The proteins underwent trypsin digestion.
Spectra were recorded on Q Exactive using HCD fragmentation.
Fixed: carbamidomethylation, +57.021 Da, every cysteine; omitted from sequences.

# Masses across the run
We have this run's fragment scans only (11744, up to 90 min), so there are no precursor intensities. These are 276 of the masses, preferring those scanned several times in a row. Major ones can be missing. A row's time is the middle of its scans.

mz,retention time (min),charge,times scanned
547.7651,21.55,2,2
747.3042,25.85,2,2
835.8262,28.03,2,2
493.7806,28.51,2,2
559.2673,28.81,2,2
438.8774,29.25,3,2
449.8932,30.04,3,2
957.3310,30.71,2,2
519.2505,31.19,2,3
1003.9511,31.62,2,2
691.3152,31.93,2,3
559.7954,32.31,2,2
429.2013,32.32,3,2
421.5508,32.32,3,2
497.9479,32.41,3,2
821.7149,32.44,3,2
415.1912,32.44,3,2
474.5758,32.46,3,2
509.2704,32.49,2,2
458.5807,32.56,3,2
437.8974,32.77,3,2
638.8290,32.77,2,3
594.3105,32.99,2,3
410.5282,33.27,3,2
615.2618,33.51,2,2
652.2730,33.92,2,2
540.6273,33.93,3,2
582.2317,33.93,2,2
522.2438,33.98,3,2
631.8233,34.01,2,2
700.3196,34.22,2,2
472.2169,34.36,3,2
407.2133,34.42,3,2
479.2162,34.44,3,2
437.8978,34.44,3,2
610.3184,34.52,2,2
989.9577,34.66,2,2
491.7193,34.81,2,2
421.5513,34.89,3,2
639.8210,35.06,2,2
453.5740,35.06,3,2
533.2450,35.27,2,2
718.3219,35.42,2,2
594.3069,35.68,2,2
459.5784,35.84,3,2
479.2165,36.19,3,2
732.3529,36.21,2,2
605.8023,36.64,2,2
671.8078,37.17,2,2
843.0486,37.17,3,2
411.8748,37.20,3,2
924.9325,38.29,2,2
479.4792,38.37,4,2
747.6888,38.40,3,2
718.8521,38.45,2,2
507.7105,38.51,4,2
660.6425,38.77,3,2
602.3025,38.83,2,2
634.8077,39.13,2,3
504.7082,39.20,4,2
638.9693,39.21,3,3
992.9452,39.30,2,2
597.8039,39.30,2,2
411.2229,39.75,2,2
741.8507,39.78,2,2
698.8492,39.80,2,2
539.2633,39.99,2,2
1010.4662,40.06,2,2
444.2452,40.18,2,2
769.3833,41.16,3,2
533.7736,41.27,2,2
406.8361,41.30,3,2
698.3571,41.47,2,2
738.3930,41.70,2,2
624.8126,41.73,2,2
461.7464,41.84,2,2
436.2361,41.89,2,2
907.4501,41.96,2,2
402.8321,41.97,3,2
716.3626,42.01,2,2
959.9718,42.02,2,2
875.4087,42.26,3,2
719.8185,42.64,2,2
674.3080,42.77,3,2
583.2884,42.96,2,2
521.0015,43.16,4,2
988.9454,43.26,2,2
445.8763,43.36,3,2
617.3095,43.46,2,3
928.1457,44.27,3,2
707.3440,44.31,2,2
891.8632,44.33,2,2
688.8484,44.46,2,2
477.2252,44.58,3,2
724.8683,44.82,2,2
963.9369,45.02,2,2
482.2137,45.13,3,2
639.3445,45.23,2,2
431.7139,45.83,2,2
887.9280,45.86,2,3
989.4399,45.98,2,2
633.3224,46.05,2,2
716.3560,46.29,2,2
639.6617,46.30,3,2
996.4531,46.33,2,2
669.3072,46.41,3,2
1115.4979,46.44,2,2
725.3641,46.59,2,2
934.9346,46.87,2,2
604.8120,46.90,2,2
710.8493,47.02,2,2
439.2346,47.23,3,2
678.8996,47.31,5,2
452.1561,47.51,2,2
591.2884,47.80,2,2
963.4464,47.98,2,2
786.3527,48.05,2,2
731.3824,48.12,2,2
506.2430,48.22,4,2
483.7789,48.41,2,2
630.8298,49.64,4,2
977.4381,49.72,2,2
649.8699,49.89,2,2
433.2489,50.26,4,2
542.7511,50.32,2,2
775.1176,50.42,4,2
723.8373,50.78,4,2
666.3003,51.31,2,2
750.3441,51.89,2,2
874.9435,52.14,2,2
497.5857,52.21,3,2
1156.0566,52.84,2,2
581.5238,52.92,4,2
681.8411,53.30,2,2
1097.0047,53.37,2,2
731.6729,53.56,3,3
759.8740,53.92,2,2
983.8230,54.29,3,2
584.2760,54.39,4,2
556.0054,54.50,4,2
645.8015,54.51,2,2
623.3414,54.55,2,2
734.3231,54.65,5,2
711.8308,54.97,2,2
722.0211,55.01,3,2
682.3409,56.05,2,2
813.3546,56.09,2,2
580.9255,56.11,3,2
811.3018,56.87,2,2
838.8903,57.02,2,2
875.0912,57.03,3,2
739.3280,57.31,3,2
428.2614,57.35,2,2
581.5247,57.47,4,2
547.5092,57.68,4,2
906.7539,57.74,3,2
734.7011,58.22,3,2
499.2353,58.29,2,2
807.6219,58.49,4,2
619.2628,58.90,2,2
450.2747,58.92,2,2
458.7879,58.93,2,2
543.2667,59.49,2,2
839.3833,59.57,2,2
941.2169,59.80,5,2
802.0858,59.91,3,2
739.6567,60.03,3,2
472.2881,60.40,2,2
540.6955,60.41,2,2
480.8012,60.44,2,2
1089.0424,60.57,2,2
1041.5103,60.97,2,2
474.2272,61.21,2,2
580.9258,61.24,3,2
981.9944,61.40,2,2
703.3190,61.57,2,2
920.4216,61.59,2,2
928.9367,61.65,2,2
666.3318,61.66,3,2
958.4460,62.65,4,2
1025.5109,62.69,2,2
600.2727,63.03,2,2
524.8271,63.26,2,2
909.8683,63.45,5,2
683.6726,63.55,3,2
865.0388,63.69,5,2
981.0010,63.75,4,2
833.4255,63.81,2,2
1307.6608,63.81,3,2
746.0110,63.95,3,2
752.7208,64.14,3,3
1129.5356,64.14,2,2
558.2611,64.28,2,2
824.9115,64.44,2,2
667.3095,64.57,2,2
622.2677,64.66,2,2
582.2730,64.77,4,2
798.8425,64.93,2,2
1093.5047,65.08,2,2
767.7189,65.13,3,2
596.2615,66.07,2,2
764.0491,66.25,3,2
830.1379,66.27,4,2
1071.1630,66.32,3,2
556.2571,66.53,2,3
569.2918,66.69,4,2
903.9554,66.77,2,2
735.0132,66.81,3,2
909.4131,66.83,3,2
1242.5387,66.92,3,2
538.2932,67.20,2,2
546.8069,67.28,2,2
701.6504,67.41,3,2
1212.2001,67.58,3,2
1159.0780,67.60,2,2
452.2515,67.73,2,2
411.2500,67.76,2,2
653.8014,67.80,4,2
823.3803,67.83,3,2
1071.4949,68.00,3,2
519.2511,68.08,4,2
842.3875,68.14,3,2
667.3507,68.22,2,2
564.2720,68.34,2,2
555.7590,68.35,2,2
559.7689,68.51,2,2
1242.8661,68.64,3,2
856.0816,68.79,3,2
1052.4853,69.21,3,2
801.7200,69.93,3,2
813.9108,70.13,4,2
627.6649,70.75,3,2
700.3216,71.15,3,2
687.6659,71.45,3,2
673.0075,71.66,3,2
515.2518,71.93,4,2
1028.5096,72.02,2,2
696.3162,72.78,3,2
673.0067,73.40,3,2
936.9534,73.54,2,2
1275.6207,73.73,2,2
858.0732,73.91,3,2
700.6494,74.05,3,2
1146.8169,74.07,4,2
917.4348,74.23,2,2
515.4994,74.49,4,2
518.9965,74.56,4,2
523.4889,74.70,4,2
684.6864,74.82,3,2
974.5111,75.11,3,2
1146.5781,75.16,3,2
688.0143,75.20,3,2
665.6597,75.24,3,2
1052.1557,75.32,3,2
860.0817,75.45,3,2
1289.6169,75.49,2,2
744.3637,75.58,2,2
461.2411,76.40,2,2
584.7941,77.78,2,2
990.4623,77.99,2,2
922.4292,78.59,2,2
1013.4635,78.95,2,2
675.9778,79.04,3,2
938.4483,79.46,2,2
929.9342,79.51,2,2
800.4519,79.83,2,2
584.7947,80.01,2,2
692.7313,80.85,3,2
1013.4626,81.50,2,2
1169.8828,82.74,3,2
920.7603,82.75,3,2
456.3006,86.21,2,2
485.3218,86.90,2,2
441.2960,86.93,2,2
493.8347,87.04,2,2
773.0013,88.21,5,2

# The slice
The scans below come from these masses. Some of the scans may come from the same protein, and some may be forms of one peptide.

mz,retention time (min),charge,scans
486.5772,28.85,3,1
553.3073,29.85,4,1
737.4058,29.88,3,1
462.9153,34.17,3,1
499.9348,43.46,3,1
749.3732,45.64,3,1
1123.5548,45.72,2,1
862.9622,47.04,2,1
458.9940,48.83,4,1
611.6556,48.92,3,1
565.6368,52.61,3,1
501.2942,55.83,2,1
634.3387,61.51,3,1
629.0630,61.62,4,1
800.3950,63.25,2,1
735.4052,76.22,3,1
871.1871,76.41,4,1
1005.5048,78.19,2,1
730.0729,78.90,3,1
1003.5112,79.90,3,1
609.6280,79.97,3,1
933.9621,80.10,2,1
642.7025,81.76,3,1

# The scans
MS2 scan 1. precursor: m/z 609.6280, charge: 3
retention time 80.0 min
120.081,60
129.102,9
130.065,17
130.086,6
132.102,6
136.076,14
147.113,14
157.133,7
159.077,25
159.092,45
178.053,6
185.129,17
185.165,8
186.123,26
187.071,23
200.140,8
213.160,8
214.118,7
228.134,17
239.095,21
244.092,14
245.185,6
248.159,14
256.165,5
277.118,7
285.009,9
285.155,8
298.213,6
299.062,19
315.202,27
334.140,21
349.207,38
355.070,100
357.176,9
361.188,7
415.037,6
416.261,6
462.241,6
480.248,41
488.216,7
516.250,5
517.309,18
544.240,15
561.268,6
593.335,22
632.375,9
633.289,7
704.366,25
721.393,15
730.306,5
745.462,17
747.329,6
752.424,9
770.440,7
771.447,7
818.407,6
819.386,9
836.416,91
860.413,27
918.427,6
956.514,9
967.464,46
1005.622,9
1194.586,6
Interpretation: DAFEGLNLMDQIMTTK, 99%
Annotated peaks: 836.416 -> y7 | 120.081 -> immonium F | 967.464 -> y8 | 480.248 -> y4 | 349.207 -> y3 | 860.413 -> b8 | 704.366 -> y6-NH3 | 159.077 -> a2 | 187.071 -> b2 | 593.335 -> y5 | 334.140 -> b3 | 228.134 -> internal-LN | 721.393 -> y6 | 248.159 -> y2 | 244.092 -> internal-DQ | 147.113 -> y1 | 129.102 -> y1-H2O | 819.386 -> y7-NH3 | 357.176 -> internal-DQI | 200.140 -> internal-LN-CO | 285.155 -> internal-GLN | 277.118 -> internal-FE | 488.216 -> internal-LMDQ | 633.289 -> b6 | 1194.586 -> y10 | 747.329 -> b7 | 818.407 -> y7-H2O | 462.241 -> y4-H2O | 130.086 -> y1-NH3 | 730.306 -> b7-NH3

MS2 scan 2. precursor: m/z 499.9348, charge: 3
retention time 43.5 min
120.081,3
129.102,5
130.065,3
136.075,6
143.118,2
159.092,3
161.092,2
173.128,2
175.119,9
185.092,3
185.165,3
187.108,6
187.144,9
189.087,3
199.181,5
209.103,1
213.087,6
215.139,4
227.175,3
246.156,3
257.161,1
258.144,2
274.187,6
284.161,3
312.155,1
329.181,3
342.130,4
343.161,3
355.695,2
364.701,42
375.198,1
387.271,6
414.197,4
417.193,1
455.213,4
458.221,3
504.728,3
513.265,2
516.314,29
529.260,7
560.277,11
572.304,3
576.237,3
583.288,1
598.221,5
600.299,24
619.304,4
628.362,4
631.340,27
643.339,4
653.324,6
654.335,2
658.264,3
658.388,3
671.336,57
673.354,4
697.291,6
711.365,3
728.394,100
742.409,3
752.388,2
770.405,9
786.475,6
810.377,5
Interpretation: KEEAAAAVPDELVR, 98%
Annotated peaks: 728.394 -> y6 | 671.336 -> b7 | 364.701 -> y6²⁺ | 516.314 -> y4 | 631.340 -> y5 | 600.299 -> b6 | 770.405 -> b8 | 175.119 -> y1 | 529.260 -> b5 | 653.324 -> b7-H2O | 387.271 -> y3 | 213.087 -> internal-PD | 274.187 -> y2 | 342.130 -> internal-PDE | 455.213 -> internal-PDEL | 643.339 -> a7 | 711.365 -> y6-NH3 | 185.092 -> b3-H2O²⁺ | 343.161 -> internal-EAAA | 742.409 -> a8 | 458.221 -> b4 | 572.304 -> a6 | 355.695 -> y6-H2O²⁺ | 258.144 -> b2 | 752.388 -> b8-H2O | 312.155 -> internal-VPD | 257.161 -> y2-NH3

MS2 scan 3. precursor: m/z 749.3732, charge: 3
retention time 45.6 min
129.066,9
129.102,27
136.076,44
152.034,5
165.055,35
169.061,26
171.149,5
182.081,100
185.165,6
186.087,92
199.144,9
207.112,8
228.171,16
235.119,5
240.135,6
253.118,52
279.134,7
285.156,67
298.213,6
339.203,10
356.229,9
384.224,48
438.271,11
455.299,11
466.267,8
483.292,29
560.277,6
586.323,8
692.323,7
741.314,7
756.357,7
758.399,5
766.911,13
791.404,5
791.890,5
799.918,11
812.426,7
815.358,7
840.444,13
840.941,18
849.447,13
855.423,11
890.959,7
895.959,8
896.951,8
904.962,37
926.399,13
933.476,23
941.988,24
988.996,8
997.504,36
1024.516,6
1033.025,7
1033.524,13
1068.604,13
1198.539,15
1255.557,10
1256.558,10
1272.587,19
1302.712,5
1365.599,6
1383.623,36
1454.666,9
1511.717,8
Interpretation: GQVVVKPGTTTPHTEFEGQAY, 99%
Annotated peaks: 182.081 -> y1 | 186.087 -> b2 | 285.156 -> b3 | 253.118 -> y2 | 384.224 -> b4 | 136.076 -> immonium Y | 904.962 -> b17²⁺ | 997.504 -> b19²⁺ | 483.292 -> b5 | 169.061 -> b2-NH3 | 933.476 -> b18²⁺ | 840.941 -> b16²⁺ isotope | 228.171 -> internal-VK | 840.444 -> b16²⁺ | 1068.604 -> b11 | 1033.524 -> b20²⁺ isotope | 766.911 -> b15²⁺ | 455.299 -> a5 | 356.229 -> a4 | 199.144 -> internal-VV | 895.959 -> b17-H2O²⁺ | 466.267 -> b5-NH3 | 988.996 -> b19-NH3²⁺ | 1033.025 -> b20²⁺ | 1024.516 -> b20-NH3²⁺ | 298.213 -> internal-VVV | 758.399 -> b15-NH3²⁺ | 1302.712 -> b13 | 171.149 -> internal-VV-CO | 235.119 -> internal-PH

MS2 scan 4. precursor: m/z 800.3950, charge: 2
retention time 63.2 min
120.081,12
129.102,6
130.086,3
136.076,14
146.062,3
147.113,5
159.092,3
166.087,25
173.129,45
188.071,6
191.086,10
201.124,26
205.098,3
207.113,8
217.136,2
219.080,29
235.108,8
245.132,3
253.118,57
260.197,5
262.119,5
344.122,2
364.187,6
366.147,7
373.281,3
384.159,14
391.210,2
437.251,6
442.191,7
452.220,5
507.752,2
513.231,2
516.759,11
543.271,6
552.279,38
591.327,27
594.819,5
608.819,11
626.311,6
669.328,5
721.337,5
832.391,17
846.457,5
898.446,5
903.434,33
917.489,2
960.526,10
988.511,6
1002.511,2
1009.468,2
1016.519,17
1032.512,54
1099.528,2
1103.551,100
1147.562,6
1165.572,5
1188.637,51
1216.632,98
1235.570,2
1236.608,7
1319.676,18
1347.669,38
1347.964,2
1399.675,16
Interpretation: TVYARPGTADAIMSF, 99%
Annotated peaks: 1103.551 -> b11 | 1216.632 -> b12 | 253.118 -> y2 | 1032.512 -> b10 | 1188.637 -> a12 | 173.129 -> a2 | 1347.669 -> b13 | 552.279 -> b11²⁺ | 219.080 -> internal-MS | 591.327 -> b5 | 201.124 -> b2 | 166.087 -> y1 | 1319.676 -> a13 | 1399.675 -> y13 | 136.076 -> immonium Y | 384.159 -> y3 | 120.081 -> immonium F | 608.819 -> b12²⁺ | 516.759 -> b10²⁺ | 191.086 -> internal-MS-CO | 235.108 -> y2-H2O | 366.147 -> y3-H2O | 1236.608 -> y12 | 442.191 -> internal-PGTAD | 543.271 -> b11-H2O²⁺ | 364.187 -> b3 | 1147.562 -> y11-H2O | 1165.572 -> y11 | 245.132 -> internal-IM | 391.210 -> internal-YAR | 217.136 -> internal-IM-CO | 513.231 -> internal-PGTADA | 917.489 -> b9 | 507.752 -> b10-H2O²⁺ | 1009.468 -> y10

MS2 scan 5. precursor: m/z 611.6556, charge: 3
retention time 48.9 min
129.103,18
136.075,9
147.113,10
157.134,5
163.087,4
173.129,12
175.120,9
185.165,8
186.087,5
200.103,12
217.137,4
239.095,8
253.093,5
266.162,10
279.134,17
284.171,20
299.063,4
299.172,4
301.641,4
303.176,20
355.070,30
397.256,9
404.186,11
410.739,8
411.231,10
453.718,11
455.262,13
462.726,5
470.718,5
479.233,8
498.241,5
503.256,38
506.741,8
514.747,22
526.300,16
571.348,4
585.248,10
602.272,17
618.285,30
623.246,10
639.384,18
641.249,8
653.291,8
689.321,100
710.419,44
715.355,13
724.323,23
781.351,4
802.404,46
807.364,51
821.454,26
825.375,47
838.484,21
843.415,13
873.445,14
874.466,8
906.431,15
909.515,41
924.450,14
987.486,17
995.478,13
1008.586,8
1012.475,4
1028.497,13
Interpretation: LAHDTDATVAQAIELHK, 99%
Annotated peaks: 807.364 -> b8-H2O | 825.375 -> b8 | 710.419 -> y6 | 909.515 -> y8 | 821.454 -> y7-NH3 | 724.323 -> b7 | 838.484 -> y7 | 284.171 -> y2 | 129.103 -> y1-H2O | 639.384 -> y5 | 526.300 -> y4 | 906.431 -> b9-H2O | 924.450 -> b9 | 455.262 -> y8²⁺ | 995.478 -> b10 | 200.103 -> internal-AQ | 453.718 -> b9-H2O²⁺ | 404.186 -> b8-H2O²⁺ | 266.162 -> y2-H2O | 147.113 -> y1 | 411.231 -> y7-NH3²⁺ | 397.256 -> y3 | 410.739 -> y7-H2O²⁺ | 653.291 -> b6 | 1008.586 -> y9 | 498.241 -> b10²⁺ | 157.134 -> a2 | 253.093 -> internal-HD | 462.726 -> b9²⁺ | 299.172 -> internal-VAQ
Probable co-eluting peptide: KQCANLQNAIADAEQR (3+, m/z 610.64): 175.120 -> y1 | 303.176 -> y2 | 503.256 -> y4 | 602.272 -> b5 | 618.285 -> y5 | 689.321 -> y6 | 715.355 -> b6 | 802.404 -> y7 | 843.415 -> b7 | 873.445 -> y8 | 987.486 -> y9 | 1028.497 -> b9

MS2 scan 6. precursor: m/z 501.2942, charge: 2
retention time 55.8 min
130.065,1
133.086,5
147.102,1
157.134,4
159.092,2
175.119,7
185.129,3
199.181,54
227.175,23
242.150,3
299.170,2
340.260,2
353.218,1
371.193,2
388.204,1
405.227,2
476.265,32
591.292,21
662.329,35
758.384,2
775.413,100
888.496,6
Interpretation: LILADAMVR, 99%
Annotated peaks: 775.413 -> y7 | 199.181 -> a2 | 662.329 -> y6 | 476.265 -> y4 | 227.175 -> b2 | 591.292 -> y5 | 175.119 -> y1 | 888.496 -> y8 | 157.134 -> internal-LA-CO | 185.129 -> internal-LA | 758.384 -> y7-NH3 | 405.227 -> y3 | 371.193 -> internal-LADA | 340.260 -> b3

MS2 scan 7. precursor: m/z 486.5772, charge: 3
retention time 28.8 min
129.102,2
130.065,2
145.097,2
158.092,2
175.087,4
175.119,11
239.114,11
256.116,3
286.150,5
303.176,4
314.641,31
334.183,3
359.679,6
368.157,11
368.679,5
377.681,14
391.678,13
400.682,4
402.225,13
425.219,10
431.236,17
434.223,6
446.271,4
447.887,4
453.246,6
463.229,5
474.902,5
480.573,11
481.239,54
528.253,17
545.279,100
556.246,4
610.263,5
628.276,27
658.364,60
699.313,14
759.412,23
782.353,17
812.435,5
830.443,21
Interpretation: HTEIM[+15.9949]ATINQQR, 99%
Annotated peaks: 545.279 -> y4 | 658.364 -> y5 | 481.239 -> b4 | 314.641 -> b5²⁺ | 628.276 -> b5 | 759.412 -> y6 | 830.443 -> y7 | 782.353 -> b7-H2O | 431.236 -> y3 | 528.253 -> y4-NH3 | 699.313 -> b6 | 391.678 -> b7-H2O²⁺ | 175.119 -> y1 | 480.573 -> precursor-H2O³⁺ | 239.114 -> b2 | 368.157 -> b3 | 453.246 -> a4 | 463.229 -> b4-H2O | 286.150 -> y2-NH3 | 610.263 -> b5-H2O | 812.435 -> y7-H2O | 400.682 -> b7²⁺ | 303.176 -> y2 | 158.092 -> y1-NH3

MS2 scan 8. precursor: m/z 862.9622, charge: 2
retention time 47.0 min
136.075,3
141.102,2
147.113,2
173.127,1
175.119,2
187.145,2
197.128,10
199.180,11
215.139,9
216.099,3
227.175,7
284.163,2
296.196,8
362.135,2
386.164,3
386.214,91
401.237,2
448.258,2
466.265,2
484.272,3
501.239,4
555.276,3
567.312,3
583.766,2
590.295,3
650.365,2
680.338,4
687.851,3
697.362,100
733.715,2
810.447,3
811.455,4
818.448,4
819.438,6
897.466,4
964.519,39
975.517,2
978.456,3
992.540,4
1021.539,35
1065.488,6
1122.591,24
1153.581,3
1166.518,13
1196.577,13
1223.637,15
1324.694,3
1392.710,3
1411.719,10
Interpretation: ITVSTTTGPGIPVDPNR, 99%
Annotated peaks: 697.362 -> y6 | 386.214 -> y3 | 964.519 -> y9 | 1021.539 -> y10 | 1122.591 -> y11 | 1223.637 -> y12 | 1411.719 -> y14 | 197.128 -> b2-H2O | 215.139 -> b2 | 296.196 -> b3-H2O | 680.338 -> y6-NH3 | 897.466 -> b10-H2O | 501.239 -> y4 | 1324.694 -> y13 | 810.447 -> y7 | 484.272 -> b5-H2O | 401.237 -> b4 | 175.119 -> y1 | 187.145 -> a2

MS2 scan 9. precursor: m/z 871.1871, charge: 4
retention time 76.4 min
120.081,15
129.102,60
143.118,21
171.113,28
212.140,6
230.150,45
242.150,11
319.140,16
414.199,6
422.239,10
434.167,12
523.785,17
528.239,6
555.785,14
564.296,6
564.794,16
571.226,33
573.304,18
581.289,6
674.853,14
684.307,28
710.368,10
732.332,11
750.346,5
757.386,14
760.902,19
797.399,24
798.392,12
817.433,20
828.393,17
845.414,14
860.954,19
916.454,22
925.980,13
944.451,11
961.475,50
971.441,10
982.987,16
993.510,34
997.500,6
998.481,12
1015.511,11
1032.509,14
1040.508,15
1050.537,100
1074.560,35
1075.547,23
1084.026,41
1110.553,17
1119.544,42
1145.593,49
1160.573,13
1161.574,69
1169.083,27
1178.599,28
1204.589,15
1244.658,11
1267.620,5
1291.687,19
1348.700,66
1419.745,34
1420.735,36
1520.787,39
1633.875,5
Interpretation: TKPTTNNFGIAVASDDESLTAGIQGPVLLHDHY, 99%
Annotated peaks: 1050.537 -> y9 | 1161.574 -> y10-NH3 | 1348.700 -> y12 | 961.475 -> b9 | 1145.593 -> b11 | 230.150 -> b2 | 1119.544 -> y21²⁺ | 1084.026 -> y20²⁺ | 1520.787 -> y14 | 1074.560 -> b10 | 993.510 -> y8 | 1419.745 -> y13 | 571.226 -> y4 | 1178.599 -> y10 | 171.113 -> internal-GI | 684.307 -> y5 | 1169.083 -> y22²⁺ | 797.399 -> y6 | 143.118 -> internal-GI-CO | 817.433 -> y15²⁺ | 760.902 -> y14²⁺ | 860.954 -> y16²⁺ | 1291.687 -> y11 | 573.304 -> b11²⁺ | 319.140 -> y2 | 982.987 -> y18²⁺ | 564.794 -> b11-NH3²⁺ | 120.081 -> immonium F | 1204.589 -> y23²⁺ | 1040.508 -> y19²⁺ | 1032.509 -> y9-H2O | 757.386 -> b7 | 674.853 -> y12²⁺ | 1160.573 -> y10-H2O | 434.167 -> y3 | 1244.658 -> b12 | 944.451 -> b9-NH3 | 242.150 -> internal-IQ | 710.368 -> y13²⁺ | 212.140 -> b2-H2O | 564.296 -> b11-H2O²⁺ | 414.199 -> internal-PTTN | 581.289 -> y10-NH3²⁺ | 528.239 -> internal-PTTNN | 1633.875 -> y15

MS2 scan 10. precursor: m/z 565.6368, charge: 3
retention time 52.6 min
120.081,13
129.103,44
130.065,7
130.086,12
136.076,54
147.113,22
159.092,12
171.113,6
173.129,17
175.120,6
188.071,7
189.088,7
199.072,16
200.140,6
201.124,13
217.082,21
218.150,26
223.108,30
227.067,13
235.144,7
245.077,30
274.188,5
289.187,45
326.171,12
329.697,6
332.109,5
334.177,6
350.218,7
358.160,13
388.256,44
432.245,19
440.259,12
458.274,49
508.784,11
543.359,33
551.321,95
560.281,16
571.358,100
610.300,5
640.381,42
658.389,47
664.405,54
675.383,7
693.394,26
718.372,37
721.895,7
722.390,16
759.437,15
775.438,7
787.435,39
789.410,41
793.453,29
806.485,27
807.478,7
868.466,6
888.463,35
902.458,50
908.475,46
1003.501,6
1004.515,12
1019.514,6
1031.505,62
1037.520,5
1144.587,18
Interpretation: RLTSLSEDELYVAAK, 99%
Annotated peaks: 571.358 -> b5 | 551.321 -> y5 | 1031.505 -> b9 | 136.076 -> immonium Y | 664.405 -> y6 | 902.458 -> b8 | 458.274 -> b4 | 658.389 -> b6 | 908.475 -> y8 | 289.187 -> y3 | 129.103 -> y1-H2O | 388.256 -> y4 | 640.381 -> b6-H2O | 787.435 -> b7 | 543.359 -> a5 | 245.077 -> internal-ED | 793.453 -> y7 | 218.150 -> y2 | 147.113 -> y1 | 217.082 -> internal-SE | 1144.587 -> b10 | 199.072 -> internal-SE-H2O | 759.437 -> a7 | 227.067 -> internal-ED-H2O | 201.124 -> y2-NH3 | 358.160 -> internal-DEL | 130.086 -> y1-NH3 | 440.259 -> b4-H2O | 189.088 -> internal-TS | 775.438 -> y7-H2O | 1003.501 -> a9 | 334.177 -> internal-YVA | 329.697 -> b6²⁺ | 200.140 -> y2-H2O | 1019.514 -> y9-H2O | 171.113 -> internal-VA | 1037.520 -> y9 | 332.109 -> internal-SED
Probable co-eluting peptide: IHVITELVAGQTPSTK (3+, m/z 565.32): 350.218 -> b3 | 432.245 -> y4 | 693.394 -> b6 | 718.372 -> y7 | 789.410 -> y8

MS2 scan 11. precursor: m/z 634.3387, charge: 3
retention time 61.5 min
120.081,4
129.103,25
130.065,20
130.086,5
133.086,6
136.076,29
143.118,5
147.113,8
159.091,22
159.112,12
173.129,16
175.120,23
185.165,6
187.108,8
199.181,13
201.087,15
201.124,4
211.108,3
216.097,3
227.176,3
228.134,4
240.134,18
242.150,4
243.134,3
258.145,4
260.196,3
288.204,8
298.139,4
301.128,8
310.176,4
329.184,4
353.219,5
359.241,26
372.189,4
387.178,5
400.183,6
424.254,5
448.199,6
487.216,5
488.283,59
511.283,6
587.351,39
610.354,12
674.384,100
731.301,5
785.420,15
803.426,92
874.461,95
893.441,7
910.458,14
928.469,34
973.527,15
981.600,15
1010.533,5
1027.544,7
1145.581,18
Interpretation: EKLASVQGDVAESVEALR, 99%
Annotated peaks: 674.384 -> y6 | 874.461 -> y8 | 803.426 -> y7 | 488.283 -> y4 | 587.351 -> y5 | 928.469 -> b9 | 359.241 -> y3 | 175.120 -> y1 | 240.134 -> b2-H2O | 1145.581 -> y11 | 785.420 -> y7-H2O | 201.087 -> internal-AE | 973.527 -> y9 | 910.458 -> b9-H2O | 159.112 -> internal-SV-CO | 610.354 -> b6-H2O | 288.204 -> y2 | 187.108 -> internal-SV | 1027.544 -> b10 | 511.283 -> b5-H2O | 400.183 -> internal-VQGD | 353.219 -> b3-H2O | 424.254 -> b4-H2O | 372.189 -> internal-SVQG | 258.145 -> b2 | 329.184 -> y6-NH3²⁺ | 228.134 -> internal-VQ

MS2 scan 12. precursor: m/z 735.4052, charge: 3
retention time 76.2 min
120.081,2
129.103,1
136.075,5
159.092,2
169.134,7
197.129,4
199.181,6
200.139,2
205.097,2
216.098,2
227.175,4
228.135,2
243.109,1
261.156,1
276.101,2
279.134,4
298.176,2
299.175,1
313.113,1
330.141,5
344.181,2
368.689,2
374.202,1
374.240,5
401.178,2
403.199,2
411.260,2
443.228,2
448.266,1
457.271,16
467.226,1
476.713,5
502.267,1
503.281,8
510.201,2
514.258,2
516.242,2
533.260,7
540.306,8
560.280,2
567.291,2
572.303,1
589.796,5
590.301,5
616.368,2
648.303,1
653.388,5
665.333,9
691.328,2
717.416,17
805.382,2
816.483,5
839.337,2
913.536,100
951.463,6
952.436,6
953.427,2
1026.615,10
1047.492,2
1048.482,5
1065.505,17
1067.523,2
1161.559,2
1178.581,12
Interpretation: LIM[+15.9949]QYASQNLIPVTLELGGK, 99%
Annotated peaks: 913.536 -> y9 | 717.416 -> y7 | 1065.505 -> b9 | 457.271 -> y9²⁺ | 1178.581 -> b10 | 1026.615 -> y10 | 665.333 -> b5 | 540.306 -> internal-PVTLE | 503.281 -> y5 | 169.134 -> internal-PV-CO | 951.463 -> b8 | 199.181 -> a2 | 653.388 -> internal-PVTLEL | 374.240 -> y4 | 136.075 -> immonium Y | 1048.482 -> b9-NH3 | 330.141 -> internal-SQN | 816.483 -> y8 | 227.175 -> b2 | 197.129 -> internal-PV | 616.368 -> y6 | 443.228 -> internal-SQNL | 1161.559 -> b10-NH3 | 276.101 -> internal-M[+15.9949]Q | 298.176 -> internal-PVT | 228.135 -> internal-NL | 216.098 -> internal-SQ | 510.201 -> internal-M[+15.9949]QYA | 411.260 -> internal-IPVT | 401.178 -> internal-ASQN | 344.181 -> internal-TLE | 1047.492 -> b9-H2O | 200.139 -> internal-NL-CO | 261.156 -> y3 | 448.266 -> y9-H2O²⁺ | 648.303 -> b5-NH3 | 243.109 -> internal-QN | 129.103 -> y1-H2O | 502.267 -> b4

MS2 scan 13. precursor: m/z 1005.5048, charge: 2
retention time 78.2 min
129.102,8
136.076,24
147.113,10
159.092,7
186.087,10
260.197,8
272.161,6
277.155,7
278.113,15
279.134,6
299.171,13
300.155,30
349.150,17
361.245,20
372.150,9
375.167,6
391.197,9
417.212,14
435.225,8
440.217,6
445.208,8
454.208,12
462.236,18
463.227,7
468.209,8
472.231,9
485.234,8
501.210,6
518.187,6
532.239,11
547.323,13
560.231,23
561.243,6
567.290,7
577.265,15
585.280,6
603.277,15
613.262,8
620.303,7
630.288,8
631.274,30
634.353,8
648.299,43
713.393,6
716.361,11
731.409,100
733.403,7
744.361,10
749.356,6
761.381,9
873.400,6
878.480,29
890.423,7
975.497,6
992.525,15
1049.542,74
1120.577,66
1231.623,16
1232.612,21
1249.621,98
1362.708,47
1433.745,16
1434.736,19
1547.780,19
Interpretation: ADLYNAIEAGNFPSWTLK, 99%
Annotated peaks: 731.409 -> y6 | 1249.621 -> y11 | 1049.542 -> y9 | 1120.577 -> y10 | 1362.708 -> y12 | 648.299 -> b6 | 631.274 -> b6-NH3 | 300.155 -> b3 | 878.480 -> y7 | 136.076 -> immonium Y | 560.231 -> b5-NH3 | 361.245 -> y3 | 1434.736 -> y13 isotope | 1547.780 -> y14 | 462.236 -> internal-LYNA | 349.150 -> internal-YNA | 1433.745 -> y13 | 1231.623 -> y11-H2O | 577.265 -> b5 | 992.525 -> y8 | 278.113 -> internal-YN | 547.323 -> y4 | 299.171 -> internal-NAI | 744.361 -> b7-NH3 | 147.113 -> y1 | 186.087 -> internal-NA | 391.197 -> internal-LYN | 761.381 -> b7 | 372.150 -> internal-EAGN | 630.288 -> b6-H2O | 260.197 -> y2 | 634.353 -> y5 | 129.102 -> y1-H2O | 445.208 -> b4-H2O | 620.303 -> a6 | 159.092 -> immonium W | 277.155 -> internal-LY | 890.423 -> b8 | 873.400 -> b8-NH3 | 975.497 -> y8-NH3 | 713.393 -> y6-H2O | 272.161 -> a3 | 375.167 -> internal-SWT

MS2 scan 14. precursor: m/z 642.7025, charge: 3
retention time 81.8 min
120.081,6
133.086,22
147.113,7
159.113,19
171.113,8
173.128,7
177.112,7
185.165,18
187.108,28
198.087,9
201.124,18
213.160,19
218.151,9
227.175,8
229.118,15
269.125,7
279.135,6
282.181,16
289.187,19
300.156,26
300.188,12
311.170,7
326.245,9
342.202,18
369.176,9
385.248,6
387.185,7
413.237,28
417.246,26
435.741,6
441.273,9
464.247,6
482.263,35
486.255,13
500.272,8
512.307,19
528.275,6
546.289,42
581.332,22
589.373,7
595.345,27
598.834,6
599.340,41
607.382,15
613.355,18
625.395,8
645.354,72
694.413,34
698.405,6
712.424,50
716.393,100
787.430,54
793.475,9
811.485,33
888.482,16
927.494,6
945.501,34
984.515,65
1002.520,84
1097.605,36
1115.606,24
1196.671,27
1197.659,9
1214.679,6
Interpretation: VSLADLIVLGGTAAVEQAAK, 99%
Annotated peaks: 716.393 -> y7 | 1002.520 -> y11 | 645.354 -> y6 | 984.515 -> y11-H2O | 787.430 -> y8 | 712.424 -> b7 | 546.289 -> y5 | 599.340 -> b6 | 1097.605 -> y12-H2O | 945.501 -> y10 | 694.413 -> b7-H2O | 811.485 -> b8 | 187.108 -> b2 | 413.237 -> internal-LADL | 1196.671 -> y13-H2O | 300.156 -> internal-LAD | 417.246 -> y4 | 1115.606 -> y12 | 581.332 -> b6-H2O | 213.160 -> internal-IV | 159.113 -> a2 | 289.187 -> y3 | 342.202 -> internal-DLI | 185.165 -> internal-IV-CO | 201.124 -> y2-NH3 | 282.181 -> b3-H2O | 888.482 -> y9 | 229.118 -> internal-DL | 486.255 -> b5 | 300.188 -> b3 | 1197.659 -> y13-NH3 | 793.475 -> b8-H2O | 441.273 -> internal-DLIV | 218.151 -> y2 | 326.245 -> internal-LIV | 171.113 -> internal-LG | 227.175 -> internal-LI | 147.113 -> y1 | 387.185 -> internal-SLAD | 927.494 -> y10-H2O | 435.741 -> y9-H2O²⁺ | 528.275 -> y5-H2O | 1214.679 -> y13 | 598.834 -> y13-H2O²⁺ | 464.247 -> y10-H2O²⁺

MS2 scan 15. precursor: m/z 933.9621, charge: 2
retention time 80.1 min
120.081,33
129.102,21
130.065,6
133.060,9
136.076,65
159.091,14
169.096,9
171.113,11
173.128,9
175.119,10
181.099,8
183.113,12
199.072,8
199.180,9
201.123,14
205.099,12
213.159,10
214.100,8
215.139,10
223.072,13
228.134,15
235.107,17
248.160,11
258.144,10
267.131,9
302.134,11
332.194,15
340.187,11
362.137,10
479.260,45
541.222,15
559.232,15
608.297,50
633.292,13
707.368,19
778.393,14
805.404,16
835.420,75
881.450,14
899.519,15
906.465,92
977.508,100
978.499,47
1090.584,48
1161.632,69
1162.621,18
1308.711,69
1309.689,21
Interpretation: GGDDTLFALAAGAVEFGQK, 99%
Annotated peaks: 977.508 -> y10 | 906.465 -> y9 | 835.420 -> y8 | 1308.711 -> y13 | 1161.632 -> y12 | 608.297 -> y5 | 1090.584 -> y11 | 479.260 -> y4 | 120.081 -> immonium F | 129.102 -> y1-H2O | 707.368 -> y6 | 228.134 -> internal-GAV | 541.222 -> b6-H2O | 559.232 -> b6 | 332.194 -> y3 | 171.113 -> internal-AV | 215.139 -> internal-TL | 258.144 -> y2-NH3

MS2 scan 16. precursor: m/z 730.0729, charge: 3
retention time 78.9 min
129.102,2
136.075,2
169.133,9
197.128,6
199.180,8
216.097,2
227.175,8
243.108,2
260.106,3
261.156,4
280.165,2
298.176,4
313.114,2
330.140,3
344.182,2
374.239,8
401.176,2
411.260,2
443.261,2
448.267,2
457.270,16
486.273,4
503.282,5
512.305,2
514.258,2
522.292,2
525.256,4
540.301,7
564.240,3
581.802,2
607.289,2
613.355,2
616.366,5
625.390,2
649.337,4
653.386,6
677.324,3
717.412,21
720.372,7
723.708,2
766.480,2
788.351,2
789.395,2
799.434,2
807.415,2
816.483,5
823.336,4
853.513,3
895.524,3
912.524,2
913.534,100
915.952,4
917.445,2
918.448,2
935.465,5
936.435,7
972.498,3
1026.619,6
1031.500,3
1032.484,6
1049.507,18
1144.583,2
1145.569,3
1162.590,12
Compared with scan 12, the neutral mass is about 16.00 Da lighter. Recurring here: that scan's y4, y5, y6, y7, y8, y9, y9²⁺ and y10. Moved by the same mass: that scan's b4 to 486.273, b5 to 649.337, b8 to 935.465, b9 to 1049.507, b10 to 1162.590.
Interpretation: LIMQYASQNLIPVTLELGGK, 99%
Annotated peaks: 913.534 -> y9 | 717.412 -> y7 | 1049.507 -> b9 | 457.270 -> y9²⁺ | 1162.590 -> b10 | 169.133 -> internal-PV-CO | 227.175 -> b2 | 374.239 -> y4 | 199.180 -> a2 | 540.301 -> internal-PVTLE | 720.372 -> b6 | 1032.484 -> b9-NH3 | 197.128 -> internal-PV | 1026.619 -> y10 | 653.386 -> internal-PVTLEL | 935.465 -> b8 | 816.483 -> y8 | 616.366 -> y6 | 503.282 -> y5 | 649.337 -> b5 | 298.176 -> internal-PVT | 261.156 -> y3 | 486.273 -> b4 | 260.106 -> internal-MQ | 330.140 -> internal-SQN | 1145.569 -> b10-NH3 | 895.524 -> y9-H2O | 1031.500 -> b9-H2O | 129.102 -> y1-H2O | 411.260 -> internal-IPVT | 918.448 -> b8-H2O isotope | 448.267 -> y9-H2O²⁺ | 917.445 -> b8-H2O | 280.165 -> internal-PVT-H2O | 401.176 -> internal-ASQN | 243.108 -> internal-QN | 344.182 -> internal-TLE | 789.395 -> b7-H2O | 136.075 -> immonium Y | 216.097 -> internal-SQ | 1144.583 -> b10-H2O

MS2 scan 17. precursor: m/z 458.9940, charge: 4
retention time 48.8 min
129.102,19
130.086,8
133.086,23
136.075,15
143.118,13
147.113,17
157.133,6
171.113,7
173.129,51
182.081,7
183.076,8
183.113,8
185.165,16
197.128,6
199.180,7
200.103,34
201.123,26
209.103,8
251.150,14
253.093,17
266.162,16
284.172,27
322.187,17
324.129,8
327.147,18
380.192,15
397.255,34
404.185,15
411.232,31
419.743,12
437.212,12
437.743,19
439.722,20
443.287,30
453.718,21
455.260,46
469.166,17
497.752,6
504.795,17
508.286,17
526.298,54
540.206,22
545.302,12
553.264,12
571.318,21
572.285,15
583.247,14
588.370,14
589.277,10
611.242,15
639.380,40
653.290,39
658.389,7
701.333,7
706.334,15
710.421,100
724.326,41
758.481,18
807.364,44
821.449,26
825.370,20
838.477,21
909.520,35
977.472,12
The same neutral mass as scan 5, in a different charge state and at about the same time. The peaks in common include that scan's y2, y3, y4, y5, y6, y7, y8 and y8²⁺.
Interpretation: LAHDTDATVAQAIELHK, 99%
Annotated peaks: 710.421 -> y6 | 526.298 -> y4 | 173.129 -> internal-TV-CO | 455.260 -> y8²⁺ | 807.364 -> b8-H2O | 724.326 -> b7 | 639.380 -> y5 | 653.290 -> b6 | 909.520 -> y8 | 200.103 -> internal-AQ | 397.255 -> y3 | 411.232 -> y7-NH3²⁺ | 284.172 -> y2 | 201.123 -> internal-TV | 821.449 -> y7-NH3 | 453.718 -> b9-H2O²⁺ | 838.477 -> y7 | 825.370 -> b8 | 129.102 -> y1-H2O | 327.147 -> b6²⁺ | 322.187 -> b3 | 504.795 -> y9²⁺ | 253.093 -> internal-HD | 508.286 -> y4-H2O | 469.166 -> internal-HDTD | 147.113 -> y1 | 266.162 -> y2-H2O | 404.185 -> b8-H2O²⁺ | 380.192 -> internal-ELH | 251.150 -> internal-LH | 143.118 -> internal-VA-CO | 977.472 -> b10-H2O | 419.743 -> y7²⁺ | 553.264 -> b11-H2O²⁺ | 437.212 -> b4 | 589.277 -> b12-NH3²⁺ | 130.086 -> y1-NH3 | 324.129 -> internal-AHD | 209.103 -> internal-AH | 183.113 -> internal-TV-H2O | 171.113 -> internal-VA | 157.133 -> a2

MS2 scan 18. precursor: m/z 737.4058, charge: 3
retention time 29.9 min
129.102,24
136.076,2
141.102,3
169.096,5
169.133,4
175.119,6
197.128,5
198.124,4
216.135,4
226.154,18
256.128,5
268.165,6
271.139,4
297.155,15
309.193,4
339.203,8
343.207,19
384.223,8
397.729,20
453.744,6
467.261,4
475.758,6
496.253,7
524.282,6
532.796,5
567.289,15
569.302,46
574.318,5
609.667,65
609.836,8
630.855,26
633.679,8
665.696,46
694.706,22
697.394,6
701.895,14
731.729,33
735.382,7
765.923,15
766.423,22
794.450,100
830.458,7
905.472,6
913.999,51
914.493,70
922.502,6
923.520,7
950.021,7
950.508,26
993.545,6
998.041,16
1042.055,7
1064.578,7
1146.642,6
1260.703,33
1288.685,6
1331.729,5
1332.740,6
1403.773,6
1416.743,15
Interpretation: KSPAPAQQAAPVAAQPKPEPAR, 99%
Annotated peaks: 794.450 -> y7 | 914.493 -> y18²⁺ isotope | 913.999 -> y18²⁺ | 665.696 -> y20³⁺ | 569.302 -> y5 | 1260.703 -> y12 | 731.729 -> precursor-NH3³⁺ | 630.855 -> y12²⁺ | 950.508 -> b10 | 694.706 -> y21³⁺ | 766.423 -> y15²⁺ isotope | 397.729 -> y7²⁺ | 343.207 -> y3 | 226.154 -> internal-PK | 998.041 -> y20²⁺ | 567.289 -> internal-PAQQAA | 1416.743 -> b15 | 765.923 -> y15²⁺ | 297.155 -> internal-PAQ | 701.895 -> y14²⁺ | 339.203 -> internal-AAPV | 384.223 -> b4 | 1064.578 -> y10 | 496.253 -> internal-PAQQA | 1146.642 -> b12 | 993.545 -> y9 | 1288.685 -> b14 | 1332.740 -> y13 isotope | 524.282 -> b11²⁺ | 475.758 -> b10²⁺ | 697.394 -> y6 | 175.119 -> y1 | 922.502 -> y8 | 268.165 -> internal-APV | 905.472 -> y8-NH3 | 1331.729 -> y13 | 532.796 -> y10²⁺ | 256.128 -> internal-SPA | 169.096 -> internal-PA | 197.128 -> internal-PV | 467.261 -> internal-PVAAQ | 198.124 -> b2-H2O | 169.133 -> internal-PV-CO | 216.135 -> b2 | 271.139 -> internal-QAA | 141.102 -> internal-PA-CO

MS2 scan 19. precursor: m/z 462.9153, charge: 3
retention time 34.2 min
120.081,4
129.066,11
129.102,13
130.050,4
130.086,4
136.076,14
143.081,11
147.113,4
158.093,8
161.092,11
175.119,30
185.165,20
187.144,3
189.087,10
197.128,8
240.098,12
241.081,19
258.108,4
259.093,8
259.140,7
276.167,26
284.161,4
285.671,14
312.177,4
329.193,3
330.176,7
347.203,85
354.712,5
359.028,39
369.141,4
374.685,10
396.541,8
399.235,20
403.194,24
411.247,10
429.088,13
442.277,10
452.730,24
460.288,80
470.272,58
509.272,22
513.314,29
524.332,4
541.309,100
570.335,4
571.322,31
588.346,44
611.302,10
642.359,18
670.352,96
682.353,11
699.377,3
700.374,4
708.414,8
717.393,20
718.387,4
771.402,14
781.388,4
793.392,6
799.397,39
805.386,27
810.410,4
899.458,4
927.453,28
Interpretation: RLEAAEEQLATR, 99%
Annotated peaks: 541.309 -> b5 | 670.352 -> b6 | 347.203 -> y3 | 460.288 -> y4 | 470.272 -> b4 | 588.346 -> y5 | 799.397 -> b7 | 571.322 -> y5-NH3 | 175.119 -> y1 | 513.314 -> a5 | 927.453 -> b8 | 276.167 -> y2 | 399.235 -> b3 | 717.393 -> y6 | 241.081 -> internal-EE-H2O | 642.359 -> a6 | 771.402 -> a7 | 285.671 -> y5-H2O²⁺ | 240.098 -> internal-EQ-H2O | 143.081 -> internal-AA | 442.277 -> y4-H2O | 158.093 -> y1-NH3 | 259.093 -> internal-EE | 330.176 -> y3-NH3 | 259.140 -> y2-NH3 | 899.458 -> y8-H2O | 570.335 -> y5-H2O | 258.108 -> internal-EQ | 781.388 -> b7-H2O | 329.193 -> y3-H2O | 699.377 -> y6-H2O

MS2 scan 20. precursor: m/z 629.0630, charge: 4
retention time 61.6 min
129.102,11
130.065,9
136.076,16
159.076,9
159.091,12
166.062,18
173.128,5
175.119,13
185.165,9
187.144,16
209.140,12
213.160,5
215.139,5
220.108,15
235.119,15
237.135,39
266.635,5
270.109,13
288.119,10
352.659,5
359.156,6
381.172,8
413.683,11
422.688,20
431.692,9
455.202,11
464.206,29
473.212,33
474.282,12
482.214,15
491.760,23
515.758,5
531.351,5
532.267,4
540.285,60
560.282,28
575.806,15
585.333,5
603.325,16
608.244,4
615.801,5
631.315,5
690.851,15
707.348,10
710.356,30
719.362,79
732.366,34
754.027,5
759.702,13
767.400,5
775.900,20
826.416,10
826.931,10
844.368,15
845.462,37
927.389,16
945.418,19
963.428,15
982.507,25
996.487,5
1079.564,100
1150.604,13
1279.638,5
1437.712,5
Interpretation: VHTGHGDGTTIGTEAPHLEEWIR, 90%
Annotated peaks: 1079.564 -> y8 | 719.362 -> y12²⁺ | 540.285 -> y8²⁺ | 237.135 -> b2 | 845.462 -> y6 | 732.366 -> y5 | 473.212 -> b10-H2O²⁺ | 710.356 -> y12-H2O²⁺ | 982.507 -> y7 | 491.760 -> y7²⁺ | 422.688 -> b9-H2O²⁺ | 775.900 -> y13²⁺ | 945.418 -> b10-H2O | 187.144 -> internal-TI-CO | 603.325 -> y4 | 963.428 -> b10 | 482.214 -> b10²⁺ | 235.119 -> internal-PH | 690.851 -> y11²⁺ | 844.368 -> b9-H2O | 575.806 -> y9²⁺ | 759.702 -> y21³⁺ | 175.119 -> y1 | 270.109 -> internal-GTE-H2O | 1150.604 -> y9 | 474.282 -> y3 | 159.091 -> immonium W | 209.140 -> a2 | 826.416 -> y14²⁺ | 288.119 -> internal-GTE | 431.692 -> b9²⁺ | 159.076 -> internal-TG | 381.172 -> b8²⁺ | 359.156 -> internal-GTEA | 1279.638 -> y10 | 352.659 -> b7²⁺ | 631.315 -> y10-H2O²⁺ | 1437.712 -> y12 | 266.635 -> b5²⁺ | 215.139 -> internal-TI | 532.267 -> b5

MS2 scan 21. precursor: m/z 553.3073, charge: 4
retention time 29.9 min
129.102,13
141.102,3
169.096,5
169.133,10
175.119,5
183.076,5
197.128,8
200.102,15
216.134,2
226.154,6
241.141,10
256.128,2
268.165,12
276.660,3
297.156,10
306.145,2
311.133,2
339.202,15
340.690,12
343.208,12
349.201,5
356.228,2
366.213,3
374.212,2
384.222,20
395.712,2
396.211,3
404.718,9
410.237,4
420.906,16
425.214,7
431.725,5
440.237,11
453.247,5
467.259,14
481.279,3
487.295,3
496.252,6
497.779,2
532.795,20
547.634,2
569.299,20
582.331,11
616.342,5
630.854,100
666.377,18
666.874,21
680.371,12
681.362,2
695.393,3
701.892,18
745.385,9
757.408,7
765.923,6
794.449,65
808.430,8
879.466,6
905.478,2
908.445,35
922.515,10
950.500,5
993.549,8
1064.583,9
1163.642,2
The same neutral mass as scan 18, at another charge and at about the same time. The peaks in common include that scan's y7, y8, y9, y10, y10²⁺, y12²⁺, y14²⁺ and y15²⁺.
Interpretation: KSPAPAQQAAPVAAQPKPEPAR, 99%
Annotated peaks: 630.854 -> y12²⁺ | 794.449 -> y7 | 666.874 -> y13²⁺ isotope | 569.299 -> y5 | 384.222 -> b4 | 532.795 -> y10²⁺ | 701.892 -> y14²⁺ | 666.377 -> y13²⁺ | 420.906 -> y12³⁺ | 339.202 -> internal-AAPV | 200.102 -> internal-AQ | 467.259 -> internal-PVAAQ | 340.690 -> b7²⁺ | 268.165 -> internal-APV | 680.371 -> b7 | 343.208 -> y3 | 440.237 -> b9²⁺ | 582.331 -> y11²⁺ | 169.133 -> internal-PV-CO | 241.141 -> b5²⁺ | 297.156 -> internal-PAQ | 922.515 -> y8 | 404.718 -> b8²⁺ | 1064.583 -> y10 | 197.128 -> internal-PV | 808.430 -> b8 | 993.549 -> y9 | 757.408 -> b16²⁺ | 425.214 -> internal-PAQQ | 226.154 -> internal-PK | 765.923 -> y15²⁺ | 879.466 -> b9 | 496.252 -> internal-PAQQA | 169.096 -> internal-PA | 453.247 -> y8-NH3²⁺ | 431.725 -> b9-NH3²⁺ | 175.119 -> y1 | 349.201 -> y6²⁺ | 950.500 -> b10 | 366.213 -> b4-H2O | 141.102 -> internal-PA-CO | 481.279 -> b5 | 276.660 -> b6²⁺ | 256.128 -> internal-SPA | 356.228 -> a4 | 216.134 -> b2 | 905.478 -> y8-NH3 | 1163.642 -> y11 | 395.712 -> b8-H2O²⁺

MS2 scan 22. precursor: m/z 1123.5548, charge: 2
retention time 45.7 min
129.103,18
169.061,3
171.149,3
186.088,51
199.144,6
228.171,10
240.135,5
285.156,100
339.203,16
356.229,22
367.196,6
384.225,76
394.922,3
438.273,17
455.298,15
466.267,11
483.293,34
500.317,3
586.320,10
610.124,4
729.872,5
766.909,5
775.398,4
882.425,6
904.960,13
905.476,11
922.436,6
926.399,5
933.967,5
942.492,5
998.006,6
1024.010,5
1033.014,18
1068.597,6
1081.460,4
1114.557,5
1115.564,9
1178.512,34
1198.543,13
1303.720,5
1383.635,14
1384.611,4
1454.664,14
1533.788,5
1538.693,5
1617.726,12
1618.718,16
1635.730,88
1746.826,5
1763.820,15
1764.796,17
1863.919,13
Same neutral mass as scan 3, in a different charge state and at about the same time. The peaks in common include that scan's b2, b3, b4, b5, b11, b15²⁺, b17²⁺ and b20²⁺.
Interpretation: GQVVVKPGTTTPHTEFEGQAY, 99%
Annotated peaks: 285.156 -> b3 | 1635.730 -> y15 | 384.225 -> b4 | 186.088 -> b2 | 483.293 -> b5 | 1178.512 -> y10 | 356.229 -> a4 | 1033.014 -> b20²⁺ | 1618.718 -> y15-H2O isotope | 455.298 -> a5 | 1763.820 -> y16 | 904.960 -> b17²⁺ | 1617.726 -> y15-H2O | 466.267 -> b5-NH3 | 228.171 -> internal-VK | 199.144 -> internal-VV | 1068.597 -> b11 | 882.425 -> y16²⁺ | 367.196 -> b4-NH3 | 926.399 -> y8-H2O | 1024.010 -> b20-H2O²⁺ | 766.909 -> b15²⁺ | 1114.557 -> precursor-H2O²⁺ | 1081.460 -> y9 | 169.061 -> b2-NH3 | 171.149 -> internal-VV-CO

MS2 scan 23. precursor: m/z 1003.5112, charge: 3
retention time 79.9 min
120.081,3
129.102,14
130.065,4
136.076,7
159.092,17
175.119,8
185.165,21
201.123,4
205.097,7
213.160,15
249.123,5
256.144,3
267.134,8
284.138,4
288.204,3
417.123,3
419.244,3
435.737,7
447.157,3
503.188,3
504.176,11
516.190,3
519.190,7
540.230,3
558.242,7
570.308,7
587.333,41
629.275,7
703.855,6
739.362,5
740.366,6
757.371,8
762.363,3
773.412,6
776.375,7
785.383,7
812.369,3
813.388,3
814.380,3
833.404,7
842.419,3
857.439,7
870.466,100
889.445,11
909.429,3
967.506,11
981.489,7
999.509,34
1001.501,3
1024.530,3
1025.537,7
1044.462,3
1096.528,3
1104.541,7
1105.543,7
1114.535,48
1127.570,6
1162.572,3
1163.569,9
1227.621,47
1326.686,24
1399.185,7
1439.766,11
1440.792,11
Interpretation: IVDDDAKPLGPGGNGYLVLDEPWPAMLR, 99%
Annotated peaks: 870.466 -> y7 | 1114.535 -> y9 | 1227.621 -> y10 | 587.333 -> y5 | 999.509 -> y8 | 1326.686 -> y11 | 185.165 -> a2 | 159.092 -> immonium W | 213.160 -> b2 | 967.506 -> b9 | 1439.766 -> y12 | 757.371 -> b7 | 175.119 -> y1 | 785.383 -> b16²⁺ | 435.737 -> y7²⁺ | 629.275 -> b6 | 136.076 -> immonium Y | 776.375 -> b16-H2O²⁺ | 981.489 -> y8-H2O | 833.404 -> b17-NH3²⁺ | 570.308 -> y5-NH3 | 558.242 -> b5 | 773.412 -> y6 | 703.855 -> b15²⁺ | 739.362 -> b7-H2O | 284.138 -> internal-PW | 417.123 -> internal-DDDA | 288.204 -> y2 | 1024.530 -> b10 | 256.144 -> internal-PW-CO | 419.244 -> y3 | 540.230 -> b5-H2O | 1096.528 -> y9-H2O

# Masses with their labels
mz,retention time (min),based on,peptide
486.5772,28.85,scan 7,HTEIM[+15.9949]ATINQQR
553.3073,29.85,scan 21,KSPAPAQQAAPVAAQPKPEPAR
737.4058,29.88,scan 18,KSPAPAQQAAPVAAQPKPEPAR
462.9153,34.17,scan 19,RLEAAEEQLATR
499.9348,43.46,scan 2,KEEAAAAVPDELVR
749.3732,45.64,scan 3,GQVVVKPGTTTPHTEFEGQAY
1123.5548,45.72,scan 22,GQVVVKPGTTTPHTEFEGQAY
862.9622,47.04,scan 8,ITVSTTTGPGIPVDPNR
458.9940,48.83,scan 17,LAHDTDATVAQAIELHK
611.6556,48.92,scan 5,LAHDTDATVAQAIELHK
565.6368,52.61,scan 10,RLTSLSEDELYVAAK
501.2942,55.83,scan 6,LILADAMVR
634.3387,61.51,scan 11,EKLASVQGDVAESVEALR
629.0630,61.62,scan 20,VHTGHGDGTTIGTEAPHLEEWIR
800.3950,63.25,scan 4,TVYARPGTADAIMSF
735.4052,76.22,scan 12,LIM[+15.9949]QYASQNLIPVTLELGGK
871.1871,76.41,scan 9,TKPTTNNFGIAVASDDESLTAGIQGPVLLHDHY
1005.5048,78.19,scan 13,ADLYNAIEAGNFPSWTLK
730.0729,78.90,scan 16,LIMQYASQNLIPVTLELGGK
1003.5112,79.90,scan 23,IVDDDAKPLGPGGNGYLVLDEPWPAMLR
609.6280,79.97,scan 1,DAFEGLNLMDQIMTTK
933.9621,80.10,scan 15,GGDDTLFALAAGAVEFGQK
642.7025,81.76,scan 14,VSLADLIVLGGTAAVEQAAK